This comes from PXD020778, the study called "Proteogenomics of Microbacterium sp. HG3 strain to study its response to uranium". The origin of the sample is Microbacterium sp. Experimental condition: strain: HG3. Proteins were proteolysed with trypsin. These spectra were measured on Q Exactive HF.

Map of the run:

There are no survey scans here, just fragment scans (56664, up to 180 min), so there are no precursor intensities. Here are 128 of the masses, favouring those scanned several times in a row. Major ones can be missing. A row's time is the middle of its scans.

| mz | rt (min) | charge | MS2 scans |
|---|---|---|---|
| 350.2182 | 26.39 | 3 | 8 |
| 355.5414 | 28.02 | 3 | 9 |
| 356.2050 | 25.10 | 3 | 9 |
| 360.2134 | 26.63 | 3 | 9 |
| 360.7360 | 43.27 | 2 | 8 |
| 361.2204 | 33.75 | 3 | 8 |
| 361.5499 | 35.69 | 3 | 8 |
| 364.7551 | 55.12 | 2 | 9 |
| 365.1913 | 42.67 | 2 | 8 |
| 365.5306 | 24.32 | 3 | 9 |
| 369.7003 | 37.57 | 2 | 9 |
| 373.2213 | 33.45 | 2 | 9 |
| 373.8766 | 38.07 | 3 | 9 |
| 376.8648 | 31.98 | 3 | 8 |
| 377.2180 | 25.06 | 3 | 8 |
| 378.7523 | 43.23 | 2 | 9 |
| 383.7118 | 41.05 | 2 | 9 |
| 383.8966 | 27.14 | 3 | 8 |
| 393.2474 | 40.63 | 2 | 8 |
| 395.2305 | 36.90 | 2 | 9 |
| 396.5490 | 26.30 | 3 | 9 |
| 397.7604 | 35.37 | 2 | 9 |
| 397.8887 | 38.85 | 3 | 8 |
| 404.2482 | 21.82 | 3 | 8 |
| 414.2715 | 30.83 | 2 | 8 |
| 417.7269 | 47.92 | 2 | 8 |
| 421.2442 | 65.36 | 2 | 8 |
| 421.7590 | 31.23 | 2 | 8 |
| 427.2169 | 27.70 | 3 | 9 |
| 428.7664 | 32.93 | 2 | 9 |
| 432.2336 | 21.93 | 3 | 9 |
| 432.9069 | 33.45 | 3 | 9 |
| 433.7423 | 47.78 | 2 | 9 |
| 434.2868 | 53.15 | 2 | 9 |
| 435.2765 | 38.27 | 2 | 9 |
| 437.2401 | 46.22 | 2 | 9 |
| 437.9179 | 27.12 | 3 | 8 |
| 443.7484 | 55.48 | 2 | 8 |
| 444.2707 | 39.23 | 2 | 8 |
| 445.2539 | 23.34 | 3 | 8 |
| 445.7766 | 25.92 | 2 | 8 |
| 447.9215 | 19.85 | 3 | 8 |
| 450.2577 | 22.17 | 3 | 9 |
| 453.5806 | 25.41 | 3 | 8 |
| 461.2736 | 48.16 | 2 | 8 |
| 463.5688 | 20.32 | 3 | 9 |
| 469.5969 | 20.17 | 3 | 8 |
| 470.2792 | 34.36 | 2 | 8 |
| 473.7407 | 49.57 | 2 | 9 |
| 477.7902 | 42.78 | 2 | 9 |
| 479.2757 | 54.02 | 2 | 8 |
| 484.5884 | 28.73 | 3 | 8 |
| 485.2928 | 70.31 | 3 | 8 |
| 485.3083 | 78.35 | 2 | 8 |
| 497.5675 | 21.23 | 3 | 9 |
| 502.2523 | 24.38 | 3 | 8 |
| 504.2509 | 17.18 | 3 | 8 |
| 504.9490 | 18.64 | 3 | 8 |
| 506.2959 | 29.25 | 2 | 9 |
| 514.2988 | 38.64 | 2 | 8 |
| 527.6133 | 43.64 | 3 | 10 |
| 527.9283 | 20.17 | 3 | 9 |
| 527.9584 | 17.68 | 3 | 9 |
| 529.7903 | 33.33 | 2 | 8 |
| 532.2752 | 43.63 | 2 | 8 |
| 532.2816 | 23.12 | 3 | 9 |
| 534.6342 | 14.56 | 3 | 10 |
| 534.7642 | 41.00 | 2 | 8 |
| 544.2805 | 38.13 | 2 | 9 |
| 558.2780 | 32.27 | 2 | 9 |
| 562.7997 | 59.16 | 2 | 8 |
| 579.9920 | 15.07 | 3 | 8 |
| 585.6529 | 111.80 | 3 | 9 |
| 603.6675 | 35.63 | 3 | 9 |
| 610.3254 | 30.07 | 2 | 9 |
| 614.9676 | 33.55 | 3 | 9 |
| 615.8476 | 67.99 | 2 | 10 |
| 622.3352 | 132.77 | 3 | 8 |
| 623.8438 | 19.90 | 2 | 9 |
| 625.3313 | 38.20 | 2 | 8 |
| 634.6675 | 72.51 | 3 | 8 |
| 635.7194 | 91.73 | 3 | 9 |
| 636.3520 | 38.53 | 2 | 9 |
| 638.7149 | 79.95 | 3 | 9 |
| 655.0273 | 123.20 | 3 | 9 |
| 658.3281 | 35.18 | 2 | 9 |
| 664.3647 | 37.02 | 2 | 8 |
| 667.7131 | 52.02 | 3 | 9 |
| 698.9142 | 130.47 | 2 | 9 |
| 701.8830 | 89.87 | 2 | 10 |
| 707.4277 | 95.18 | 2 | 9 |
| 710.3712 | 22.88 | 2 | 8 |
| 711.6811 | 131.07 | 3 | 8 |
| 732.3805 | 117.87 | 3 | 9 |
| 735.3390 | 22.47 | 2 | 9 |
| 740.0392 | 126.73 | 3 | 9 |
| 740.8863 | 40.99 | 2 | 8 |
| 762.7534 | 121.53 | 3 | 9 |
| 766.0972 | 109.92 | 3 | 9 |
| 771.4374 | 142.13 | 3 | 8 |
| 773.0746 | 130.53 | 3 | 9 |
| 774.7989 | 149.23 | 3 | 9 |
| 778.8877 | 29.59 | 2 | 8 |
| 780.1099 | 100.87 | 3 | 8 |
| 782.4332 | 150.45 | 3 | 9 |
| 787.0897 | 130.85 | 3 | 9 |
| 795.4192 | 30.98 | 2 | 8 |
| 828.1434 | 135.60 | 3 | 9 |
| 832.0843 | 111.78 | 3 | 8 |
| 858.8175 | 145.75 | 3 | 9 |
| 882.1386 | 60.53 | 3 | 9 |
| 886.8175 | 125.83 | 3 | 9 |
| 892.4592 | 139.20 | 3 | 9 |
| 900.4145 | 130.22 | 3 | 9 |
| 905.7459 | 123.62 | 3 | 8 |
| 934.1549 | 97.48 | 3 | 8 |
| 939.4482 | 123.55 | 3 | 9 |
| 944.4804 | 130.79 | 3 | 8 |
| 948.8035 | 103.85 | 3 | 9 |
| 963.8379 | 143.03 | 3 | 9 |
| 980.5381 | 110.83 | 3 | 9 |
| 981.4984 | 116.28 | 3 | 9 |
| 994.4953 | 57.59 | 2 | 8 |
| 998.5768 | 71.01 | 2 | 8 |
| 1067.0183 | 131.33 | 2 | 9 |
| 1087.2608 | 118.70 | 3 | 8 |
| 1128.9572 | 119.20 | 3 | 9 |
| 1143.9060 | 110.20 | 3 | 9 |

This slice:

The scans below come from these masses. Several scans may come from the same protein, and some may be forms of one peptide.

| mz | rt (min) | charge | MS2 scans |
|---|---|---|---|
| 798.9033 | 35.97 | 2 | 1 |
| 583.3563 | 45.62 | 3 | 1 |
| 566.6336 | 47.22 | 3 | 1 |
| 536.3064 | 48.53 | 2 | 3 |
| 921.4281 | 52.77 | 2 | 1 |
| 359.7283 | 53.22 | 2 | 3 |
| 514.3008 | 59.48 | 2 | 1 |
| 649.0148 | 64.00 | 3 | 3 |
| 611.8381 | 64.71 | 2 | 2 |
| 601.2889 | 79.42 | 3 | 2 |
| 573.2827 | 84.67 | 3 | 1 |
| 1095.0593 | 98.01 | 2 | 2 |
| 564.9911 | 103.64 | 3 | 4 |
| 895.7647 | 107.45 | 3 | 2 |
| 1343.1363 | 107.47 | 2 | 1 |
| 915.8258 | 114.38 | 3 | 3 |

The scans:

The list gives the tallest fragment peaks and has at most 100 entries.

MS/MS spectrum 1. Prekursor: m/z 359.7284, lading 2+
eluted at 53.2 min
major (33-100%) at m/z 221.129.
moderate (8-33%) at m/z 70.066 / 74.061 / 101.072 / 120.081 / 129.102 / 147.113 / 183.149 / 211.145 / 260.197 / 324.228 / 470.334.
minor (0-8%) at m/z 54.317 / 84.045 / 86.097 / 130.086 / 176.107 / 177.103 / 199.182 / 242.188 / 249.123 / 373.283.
Candidates: unknown

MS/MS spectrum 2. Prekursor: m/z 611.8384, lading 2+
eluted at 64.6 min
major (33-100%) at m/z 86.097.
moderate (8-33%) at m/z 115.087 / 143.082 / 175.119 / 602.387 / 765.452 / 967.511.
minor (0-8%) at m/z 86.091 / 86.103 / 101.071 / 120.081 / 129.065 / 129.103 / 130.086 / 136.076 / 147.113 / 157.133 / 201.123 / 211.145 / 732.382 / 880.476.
Candidates:
  AALSDYGLTLAK (99%)
Explained peaks: 86.097 = Imm-L/I, 115.087 = a_2, 129.103 = y_1-H2O, 130.086 = y_1-NH3, 136.076 = Imm-Y, 143.082 = b_2, 147.113 = y_1, 201.123 = y_2-NH3, 602.387 = y_6, 765.452 = y_7, 880.476 = y_8, 967.511 = y_9

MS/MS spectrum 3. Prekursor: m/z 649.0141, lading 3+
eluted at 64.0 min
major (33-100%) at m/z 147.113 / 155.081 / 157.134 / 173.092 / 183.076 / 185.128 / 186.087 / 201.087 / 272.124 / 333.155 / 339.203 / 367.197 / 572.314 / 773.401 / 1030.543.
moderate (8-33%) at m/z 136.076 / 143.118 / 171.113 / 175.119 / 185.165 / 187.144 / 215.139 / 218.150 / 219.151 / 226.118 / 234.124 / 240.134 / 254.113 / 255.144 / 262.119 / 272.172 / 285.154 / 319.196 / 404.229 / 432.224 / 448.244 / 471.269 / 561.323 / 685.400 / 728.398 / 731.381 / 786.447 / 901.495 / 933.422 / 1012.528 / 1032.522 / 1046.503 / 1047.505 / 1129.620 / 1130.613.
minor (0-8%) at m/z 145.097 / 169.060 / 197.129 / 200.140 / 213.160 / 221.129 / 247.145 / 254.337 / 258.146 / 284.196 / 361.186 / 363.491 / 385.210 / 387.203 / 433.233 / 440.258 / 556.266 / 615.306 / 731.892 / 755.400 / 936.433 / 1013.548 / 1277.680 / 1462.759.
Candidates:
  EAALVANFVEKPDLETAK (99%)
Explained peaks: 143.118 = VA-CO internal, 147.113 = y_1, 157.134 = AL-CO internal, 171.113 = VA internal, 173.092 = a_2, 183.076 = b_2-H2O, 185.128 = AL internal, 185.165 = LV-CO internal, 186.087 = AN internal, 200.140 = y_2-H2O, 201.087 = b_2, 213.160 = LV internal, 218.150 = y_2, 219.151 = FV-CO internal, 234.124 = NF-CO internal, 240.134 = EK-H2O internal, 247.145 = FV internal, 254.113 = b_3-H2O, 258.146 = EK internal, 262.119 = NF internal, 272.124 = b_3, 284.196 = ALV internal, 285.154 = VAN internal, 319.196 = y_3, 333.155 = ANF internal, 361.186 = NFV internal, 367.197 = b_4-H2O, 385.210 = b_4, 387.203 = y_7++, 432.224 = VANF internal, 448.244 = y_4, 561.323 = y_5, 731.381 = y_13++, 755.400 = y_7-H2O, 773.401 = y_7, 901.495 = y_8, 1012.528 = y_9-H2O, 1030.543 = y_9, 1129.620 = y_10
Another precursor seems to contribute: FAC[Carbamidomethyl]RPEATLLTLTAQPR (3+), giving 175.119 = y_1, 272.172 = y_2, 471.269 = y_4, 572.314 = y_5, 685.400 = y_6, 786.447 = y_7, 933.422 = b_8, 1046.503 = b_9

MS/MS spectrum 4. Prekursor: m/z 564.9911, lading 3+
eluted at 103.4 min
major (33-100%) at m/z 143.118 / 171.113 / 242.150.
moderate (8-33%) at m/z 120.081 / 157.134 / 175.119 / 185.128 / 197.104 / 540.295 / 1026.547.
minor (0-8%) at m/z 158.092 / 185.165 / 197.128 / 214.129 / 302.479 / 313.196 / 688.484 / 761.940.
Candidates:
  GIALVGRPLFEAFFR (90%)
Source protein: UDP-galactopyranose mutase (MLI01_16910, A0A4Y4B591, Microbacterium maritypicum)
Explained peaks: 120.081 = Imm-F, 143.118 = a_2, 157.134 = IA-CO internal, 158.092 = y_1-NH3, 171.113 = b_2, 175.119 = y_1, 185.128 = IA internal, 214.129 = GR internal, 242.150 = b_3, 313.196 = VGR internal, 540.295 = y_4, 761.940 = y_13++, 1026.547 = y_8

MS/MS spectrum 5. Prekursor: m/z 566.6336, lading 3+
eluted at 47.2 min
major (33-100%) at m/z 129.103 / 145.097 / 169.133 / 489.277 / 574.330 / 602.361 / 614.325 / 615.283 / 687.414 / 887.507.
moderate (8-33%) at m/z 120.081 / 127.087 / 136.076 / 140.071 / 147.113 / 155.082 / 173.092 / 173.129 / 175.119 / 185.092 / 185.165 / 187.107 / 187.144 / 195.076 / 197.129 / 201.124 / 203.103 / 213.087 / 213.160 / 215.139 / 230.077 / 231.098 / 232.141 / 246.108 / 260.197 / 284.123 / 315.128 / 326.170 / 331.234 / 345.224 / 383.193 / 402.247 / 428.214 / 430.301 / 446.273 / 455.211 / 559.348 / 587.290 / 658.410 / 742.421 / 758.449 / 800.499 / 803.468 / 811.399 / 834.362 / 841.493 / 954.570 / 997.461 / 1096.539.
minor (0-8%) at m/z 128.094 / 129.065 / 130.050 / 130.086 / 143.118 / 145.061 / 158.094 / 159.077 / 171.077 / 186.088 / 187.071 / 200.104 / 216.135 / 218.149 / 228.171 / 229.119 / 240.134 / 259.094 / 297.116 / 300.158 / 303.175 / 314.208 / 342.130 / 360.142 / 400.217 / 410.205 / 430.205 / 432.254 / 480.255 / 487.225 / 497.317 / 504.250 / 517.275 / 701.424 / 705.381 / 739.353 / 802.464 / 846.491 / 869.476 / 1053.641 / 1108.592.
Candidates:
  RDASGQPVEGVIGSIGR (99%)
Explained peaks: 158.094 = y_1-NH3, 175.119 = y_1, 232.141 = y_2, 326.170 = PVE internal, 345.224 = y_3, 383.193 = PVEG internal, 430.205 = b_4, 432.254 = y_4, 487.225 = b_5, 489.277 = y_5, 587.290 = a_6, 602.361 = y_6, 615.283 = b_6, 701.424 = y_7, 705.381 = y_15-NH3++, 758.449 = y_8, 811.399 = b_8, 869.476 = y_9-H2O, 887.507 = y_9, 997.461 = b_10, 1096.539 = b_11
Another precursor seems to contribute: ATEETLVLVKPDGVAR (3+), giving 173.092 = b_2, 402.247 = y_4, 517.275 = y_5, 614.325 = y_6, 742.421 = y_7, 841.493 = y_8, 954.570 = y_9, 1053.641 = y_10

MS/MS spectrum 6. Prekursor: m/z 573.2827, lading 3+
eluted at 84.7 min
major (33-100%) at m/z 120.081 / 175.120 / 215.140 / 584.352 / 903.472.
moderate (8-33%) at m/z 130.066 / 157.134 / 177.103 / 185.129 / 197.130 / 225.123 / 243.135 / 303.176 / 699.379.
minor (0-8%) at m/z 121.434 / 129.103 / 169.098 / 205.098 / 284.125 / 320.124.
Candidates: no reliable match

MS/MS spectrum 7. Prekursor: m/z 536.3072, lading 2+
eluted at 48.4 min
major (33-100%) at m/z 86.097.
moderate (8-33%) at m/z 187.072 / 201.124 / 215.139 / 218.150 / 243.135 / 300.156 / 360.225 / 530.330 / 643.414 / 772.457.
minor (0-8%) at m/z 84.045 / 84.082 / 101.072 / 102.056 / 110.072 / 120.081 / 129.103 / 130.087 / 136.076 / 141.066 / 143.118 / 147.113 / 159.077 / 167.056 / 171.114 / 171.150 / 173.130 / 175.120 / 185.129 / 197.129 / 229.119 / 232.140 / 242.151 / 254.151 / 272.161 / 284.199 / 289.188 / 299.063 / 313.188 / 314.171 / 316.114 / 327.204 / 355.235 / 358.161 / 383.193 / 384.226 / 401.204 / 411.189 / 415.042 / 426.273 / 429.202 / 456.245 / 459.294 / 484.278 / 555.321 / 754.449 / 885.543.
Candidates:
  ADIELAVAAAK (99%)
Explained peaks: 84.045 = Imm-E-H2O, 84.082 = Imm-K-NH3, 86.097 = Imm-L/I, 102.056 = Imm-E, 129.103 = y_1-H2O, 130.087 = y_1-NH3, 143.118 = AV-CO internal, 147.113 = y_1, 159.077 = a_2, 171.114 = AV internal, 185.129 = LA internal, 187.072 = b_2, 201.124 = y_2-NH3, 215.139 = IE-CO internal, 218.150 = y_2, 229.119 = DI internal, 242.151 = AVA internal, 243.135 = IE internal, 272.161 = a_3, 284.199 = LAV internal, 289.188 = y_3, 300.156 = b_3, 313.188 = AVAA internal, 314.171 = ELA internal, 355.235 = LAVA internal, 358.161 = DIE internal, 360.225 = y_4, 401.204 = a_4, 411.189 = b_4-H2O, 429.202 = b_4, 459.294 = y_5, 530.330 = y_6, 643.414 = y_7, 754.449 = y_8-H2O, 772.457 = y_8, 885.543 = y_9

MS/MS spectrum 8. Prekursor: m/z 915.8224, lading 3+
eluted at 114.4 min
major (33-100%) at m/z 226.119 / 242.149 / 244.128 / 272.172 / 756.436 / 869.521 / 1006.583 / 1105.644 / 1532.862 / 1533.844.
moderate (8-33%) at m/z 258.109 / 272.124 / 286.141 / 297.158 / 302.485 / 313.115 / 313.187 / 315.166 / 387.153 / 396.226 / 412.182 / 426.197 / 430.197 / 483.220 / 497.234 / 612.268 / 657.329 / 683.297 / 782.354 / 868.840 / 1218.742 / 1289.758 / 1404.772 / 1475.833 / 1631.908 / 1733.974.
Candidates:
  GSVADAEAVAAATVGADAIVHLGALGSVPR (90%)
Explained peaks: 226.119 = b_3-H2O, 242.149 = AVA internal, 244.128 = b_3, 258.109 = ADA internal, 272.124 = AEA internal, 272.172 = y_2, 286.141 = VAD internal, 297.158 = b_4-H2O, 313.187 = AVAA internal, 315.166 = b_4, 387.153 = ADAE internal, 412.182 = b_5-H2O, 430.197 = b_5, 483.220 = b_6-H2O, 612.268 = b_7-H2O, 683.297 = b_8-H2O, 756.436 = y_8, 782.354 = b_9-H2O, 869.521 = y_9, 1006.583 = y_10, 1105.644 = y_11, 1218.742 = y_12, 1289.758 = y_13, 1404.772 = y_14, 1475.833 = y_15, 1532.862 = y_16, 1631.908 = y_17

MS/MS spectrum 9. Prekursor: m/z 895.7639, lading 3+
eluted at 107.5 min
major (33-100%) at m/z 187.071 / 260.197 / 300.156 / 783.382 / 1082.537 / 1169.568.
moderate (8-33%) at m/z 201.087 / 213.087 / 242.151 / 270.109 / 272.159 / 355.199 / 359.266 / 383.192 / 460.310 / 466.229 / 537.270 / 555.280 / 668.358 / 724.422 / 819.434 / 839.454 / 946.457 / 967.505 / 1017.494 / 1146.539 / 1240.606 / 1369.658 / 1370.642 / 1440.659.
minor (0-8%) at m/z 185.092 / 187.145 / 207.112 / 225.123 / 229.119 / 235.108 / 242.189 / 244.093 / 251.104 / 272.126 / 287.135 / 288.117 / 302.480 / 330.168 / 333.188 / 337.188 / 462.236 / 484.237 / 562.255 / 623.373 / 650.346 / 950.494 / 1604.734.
Candidates:
  DALPDGLTALDYAEASDQDTYTVLK (99%)
Source protein: Glycine/betaine ABC transporter permease (MLI01_00620, A0A4Y4B4G6, Microbacterium maritypicum)
Explained peaks: 185.092 = PD-CO internal, 187.071 = b_2, 201.087 = AE internal, 207.112 = YA-CO internal, 213.087 = PD internal, 229.119 = LD internal, 235.108 = YA internal, 244.093 = DQ internal, 260.197 = y_2, 270.109 = PDG internal, 272.126 = AEA internal, 272.159 = a_3, 288.117 = EAS internal, 300.156 = b_3, 359.266 = y_3, 383.192 = LPDG internal, 460.310 = y_4, 484.237 = PDGLT internal, 555.280 = PDGLTA internal, 623.373 = y_5, 724.422 = y_6, 783.382 = b_8, 839.454 = y_7, 950.494 = y_8-NH3, 967.505 = b_10, 1082.537 = b_11, 1169.568 = y_10, 1240.606 = y_11, 1369.658 = y_12, 1440.659 = y_13

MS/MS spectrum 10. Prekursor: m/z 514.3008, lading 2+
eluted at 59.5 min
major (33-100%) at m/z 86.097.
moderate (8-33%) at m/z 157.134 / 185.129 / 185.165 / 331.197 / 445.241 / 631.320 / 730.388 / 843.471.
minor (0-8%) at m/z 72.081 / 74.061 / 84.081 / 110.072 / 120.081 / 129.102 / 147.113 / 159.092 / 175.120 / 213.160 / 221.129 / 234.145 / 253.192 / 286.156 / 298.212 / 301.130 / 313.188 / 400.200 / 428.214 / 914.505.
Candidates:
  LAIVWNPSK (99%)
Explained peaks: 72.081 = Imm-V, 84.081 = Imm-K-NH3, 86.097 = Imm-L/I, 129.102 = y_1-H2O, 147.113 = y_1, 157.134 = a_2, 159.092 = Imm-W, 185.129 = b_2, 185.165 = IV-CO internal, 213.160 = IV internal, 234.145 = y_2, 286.156 = VW internal, 298.212 = b_3, 301.130 = WN internal, 313.188 = y_3-H2O, 331.197 = y_3, 400.200 = VWN internal, 428.214 = y_4-NH3, 445.241 = y_4, 631.320 = y_5, 730.388 = y_6, 843.471 = y_7, 914.505 = y_8

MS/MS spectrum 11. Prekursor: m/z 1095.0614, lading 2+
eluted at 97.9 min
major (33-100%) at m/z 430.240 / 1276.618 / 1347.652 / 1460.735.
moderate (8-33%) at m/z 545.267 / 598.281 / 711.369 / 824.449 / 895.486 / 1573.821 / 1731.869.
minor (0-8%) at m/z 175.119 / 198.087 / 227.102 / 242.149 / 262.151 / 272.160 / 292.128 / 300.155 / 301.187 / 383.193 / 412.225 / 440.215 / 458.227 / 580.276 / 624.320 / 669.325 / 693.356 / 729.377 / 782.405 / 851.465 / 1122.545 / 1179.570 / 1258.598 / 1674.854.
Candidates:
  GTGLEGTILAPGTLTFDDPTGR (99%)
Explained peaks: 175.119 = y_1, 198.087 = b_3-H2O, 272.160 = TGL internal, 300.155 = GLE internal, 412.225 = y_4-H2O, 430.240 = y_4, 440.215 = b_5-H2O, 458.227 = b_5, 545.267 = y_5, 598.281 = b_7-H2O, 711.369 = b_8-H2O, 729.377 = b_8, 824.449 = b_9-H2O, 895.486 = b_10-H2O, 1122.545 = y_10, 1179.570 = y_11, 1258.598 = y_12-H2O, 1276.618 = y_12, 1347.652 = y_13, 1460.735 = y_14, 1573.821 = y_15, 1674.854 = y_16

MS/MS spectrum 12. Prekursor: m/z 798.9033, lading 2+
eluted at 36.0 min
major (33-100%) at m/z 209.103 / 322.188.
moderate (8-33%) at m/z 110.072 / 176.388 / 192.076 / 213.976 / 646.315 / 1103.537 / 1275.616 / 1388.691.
Candidates:
  AHLTATGALDAAAEER (90%)
Explained peaks: 110.072 = Imm-H, 209.103 = b_2, 322.188 = b_3, 646.315 = y_6, 1103.537 = y_11, 1275.616 = y_13, 1388.691 = y_14

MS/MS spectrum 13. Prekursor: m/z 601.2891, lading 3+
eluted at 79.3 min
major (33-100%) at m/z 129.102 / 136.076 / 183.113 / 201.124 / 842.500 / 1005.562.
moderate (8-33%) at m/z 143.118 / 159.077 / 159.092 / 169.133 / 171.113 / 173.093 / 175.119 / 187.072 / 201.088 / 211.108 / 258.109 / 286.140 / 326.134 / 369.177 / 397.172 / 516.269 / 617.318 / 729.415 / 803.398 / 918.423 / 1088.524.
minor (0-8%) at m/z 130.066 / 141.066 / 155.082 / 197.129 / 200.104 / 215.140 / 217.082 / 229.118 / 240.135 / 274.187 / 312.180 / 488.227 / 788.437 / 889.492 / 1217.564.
Candidates:
  EVDAVAEGLDWTGFHR (99%)
Source protein: EfeM/EfeO family lipoprotein (NMQ05_10435, A0ACD4B1M9, Microbacterium maritypicum)
Explained peaks: 159.092 = Imm-W, 175.119 = y_1, 201.124 = a_2, 211.108 = b_2-H2O, 229.118 = b_2, 258.109 = AEG internal, 286.140 = VDA internal, 312.180 = y_2, 326.134 = b_3-H2O, 397.172 = b_4-H2O, 516.269 = y_4, 617.318 = y_5, 803.398 = y_6, 918.423 = y_7, 1088.524 = y_9, 1217.564 = y_10

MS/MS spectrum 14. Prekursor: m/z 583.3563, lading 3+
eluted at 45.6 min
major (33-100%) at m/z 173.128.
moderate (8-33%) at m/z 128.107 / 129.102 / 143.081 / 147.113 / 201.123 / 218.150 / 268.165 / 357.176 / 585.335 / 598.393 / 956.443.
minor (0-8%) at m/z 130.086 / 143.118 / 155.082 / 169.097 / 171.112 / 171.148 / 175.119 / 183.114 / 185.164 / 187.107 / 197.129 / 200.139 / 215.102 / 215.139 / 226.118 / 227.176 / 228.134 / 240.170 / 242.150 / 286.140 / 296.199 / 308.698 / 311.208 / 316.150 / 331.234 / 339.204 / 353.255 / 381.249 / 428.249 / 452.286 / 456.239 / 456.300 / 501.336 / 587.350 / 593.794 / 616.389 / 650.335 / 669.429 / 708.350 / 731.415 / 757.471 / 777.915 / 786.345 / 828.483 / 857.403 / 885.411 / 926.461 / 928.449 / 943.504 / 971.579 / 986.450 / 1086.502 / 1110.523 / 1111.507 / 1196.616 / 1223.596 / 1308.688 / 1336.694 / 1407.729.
Candidates: not identified

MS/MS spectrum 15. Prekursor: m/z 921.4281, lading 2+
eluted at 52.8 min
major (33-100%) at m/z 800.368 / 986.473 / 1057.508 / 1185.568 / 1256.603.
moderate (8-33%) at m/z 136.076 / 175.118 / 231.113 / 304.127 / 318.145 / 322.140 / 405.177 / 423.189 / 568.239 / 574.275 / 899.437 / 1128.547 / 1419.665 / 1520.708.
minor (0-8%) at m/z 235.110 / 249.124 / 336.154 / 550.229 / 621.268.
Candidates:
  SSFTYAGAASVPEFHDR (99%)
Explained peaks: 136.076 = Imm-Y, 175.118 = y_1, 231.113 = FT-H2O internal, 235.110 = SF internal, 249.124 = FT internal, 304.127 = b_3-H2O, 318.145 = SFT-H2O internal, 322.140 = b_3, 336.154 = SFT internal, 405.177 = b_4-H2O, 423.189 = b_4, 568.239 = b_5-H2O, 574.275 = y_4, 800.368 = y_6, 899.437 = y_7, 986.473 = y_8, 1057.508 = y_9, 1128.547 = y_10, 1185.568 = y_11, 1256.603 = y_12, 1419.665 = y_13, 1520.708 = y_14

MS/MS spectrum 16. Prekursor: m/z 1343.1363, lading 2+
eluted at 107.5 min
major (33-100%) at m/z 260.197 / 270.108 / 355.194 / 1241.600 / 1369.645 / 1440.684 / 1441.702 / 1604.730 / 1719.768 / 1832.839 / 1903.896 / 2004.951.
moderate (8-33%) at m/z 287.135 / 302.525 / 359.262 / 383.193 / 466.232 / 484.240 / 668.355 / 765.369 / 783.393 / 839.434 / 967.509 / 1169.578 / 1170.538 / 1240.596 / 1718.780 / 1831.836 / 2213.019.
The same neutral mass as scan 9, in a different charge state and at about the same time. The peaks in common include scan 9's b_8, b_10, y_2, y_3, y_10, y_11, y_12 and y_13.
Candidates:
  DALPDGLTALDYAEASDQDTYTVLK (90%)
Source protein: Glycine/betaine ABC transporter permease (MLI01_00620, A0A4Y4B4G6, Microbacterium maritypicum)
Explained peaks: 260.197 = y_2, 270.108 = PDG internal, 359.262 = y_3, 383.193 = LPDG internal, 484.240 = PDGLT internal, 765.369 = b_8-H2O, 783.393 = b_8, 967.509 = b_10, 1169.578 = y_10, 1240.596 = y_11, 1241.600 = y_23-NH3++, 1369.645 = y_12, 1440.684 = y_13, 1718.780 = b_17, 1831.836 = y_16, 1832.839 = y_16 iso1

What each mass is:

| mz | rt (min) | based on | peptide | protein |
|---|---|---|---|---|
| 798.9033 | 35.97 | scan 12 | AHLTATGALDAAAEER | - |
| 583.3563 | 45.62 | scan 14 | unknown | - |
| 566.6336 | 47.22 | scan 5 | RDASGQPVEGVIGSIGR | - |
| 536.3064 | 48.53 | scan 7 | ADIELAVAAAK | - |
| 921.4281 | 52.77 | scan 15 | SSFTYAGAASVPEFHDR | - |
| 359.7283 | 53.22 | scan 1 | unknown | - |
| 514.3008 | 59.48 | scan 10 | LAIVWNPSK | - |
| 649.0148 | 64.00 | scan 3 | EAALVANFVEKPDLETAK | - |
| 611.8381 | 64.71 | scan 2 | AALSDYGLTLAK | - |
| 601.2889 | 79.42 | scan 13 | EVDAVAEGLDWTGFHR | EfeM/EfeO family lipoprotein (A0ACD4B1M9) |
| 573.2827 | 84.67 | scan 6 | unknown | - |
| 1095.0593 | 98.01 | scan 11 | GTGLEGTILAPGTLTFDDPTGR | - |
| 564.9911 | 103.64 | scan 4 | GIALVGRPLFEAFFR | UDP-galactopyranose mutase (A0A4Y4B591) |
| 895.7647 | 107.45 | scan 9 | DALPDGLTALDYAEASDQDTYTVLK | Glycine/betaine ABC transporter permease (A0A4Y4B4G6) |
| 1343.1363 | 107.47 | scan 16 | DALPDGLTALDYAEASDQDTYTVLK | Glycine/betaine ABC transporter permease (A0A4Y4B4G6) |
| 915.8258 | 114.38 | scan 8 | GSVADAEAVAAATVGADAIVHLGALGSVPR | - |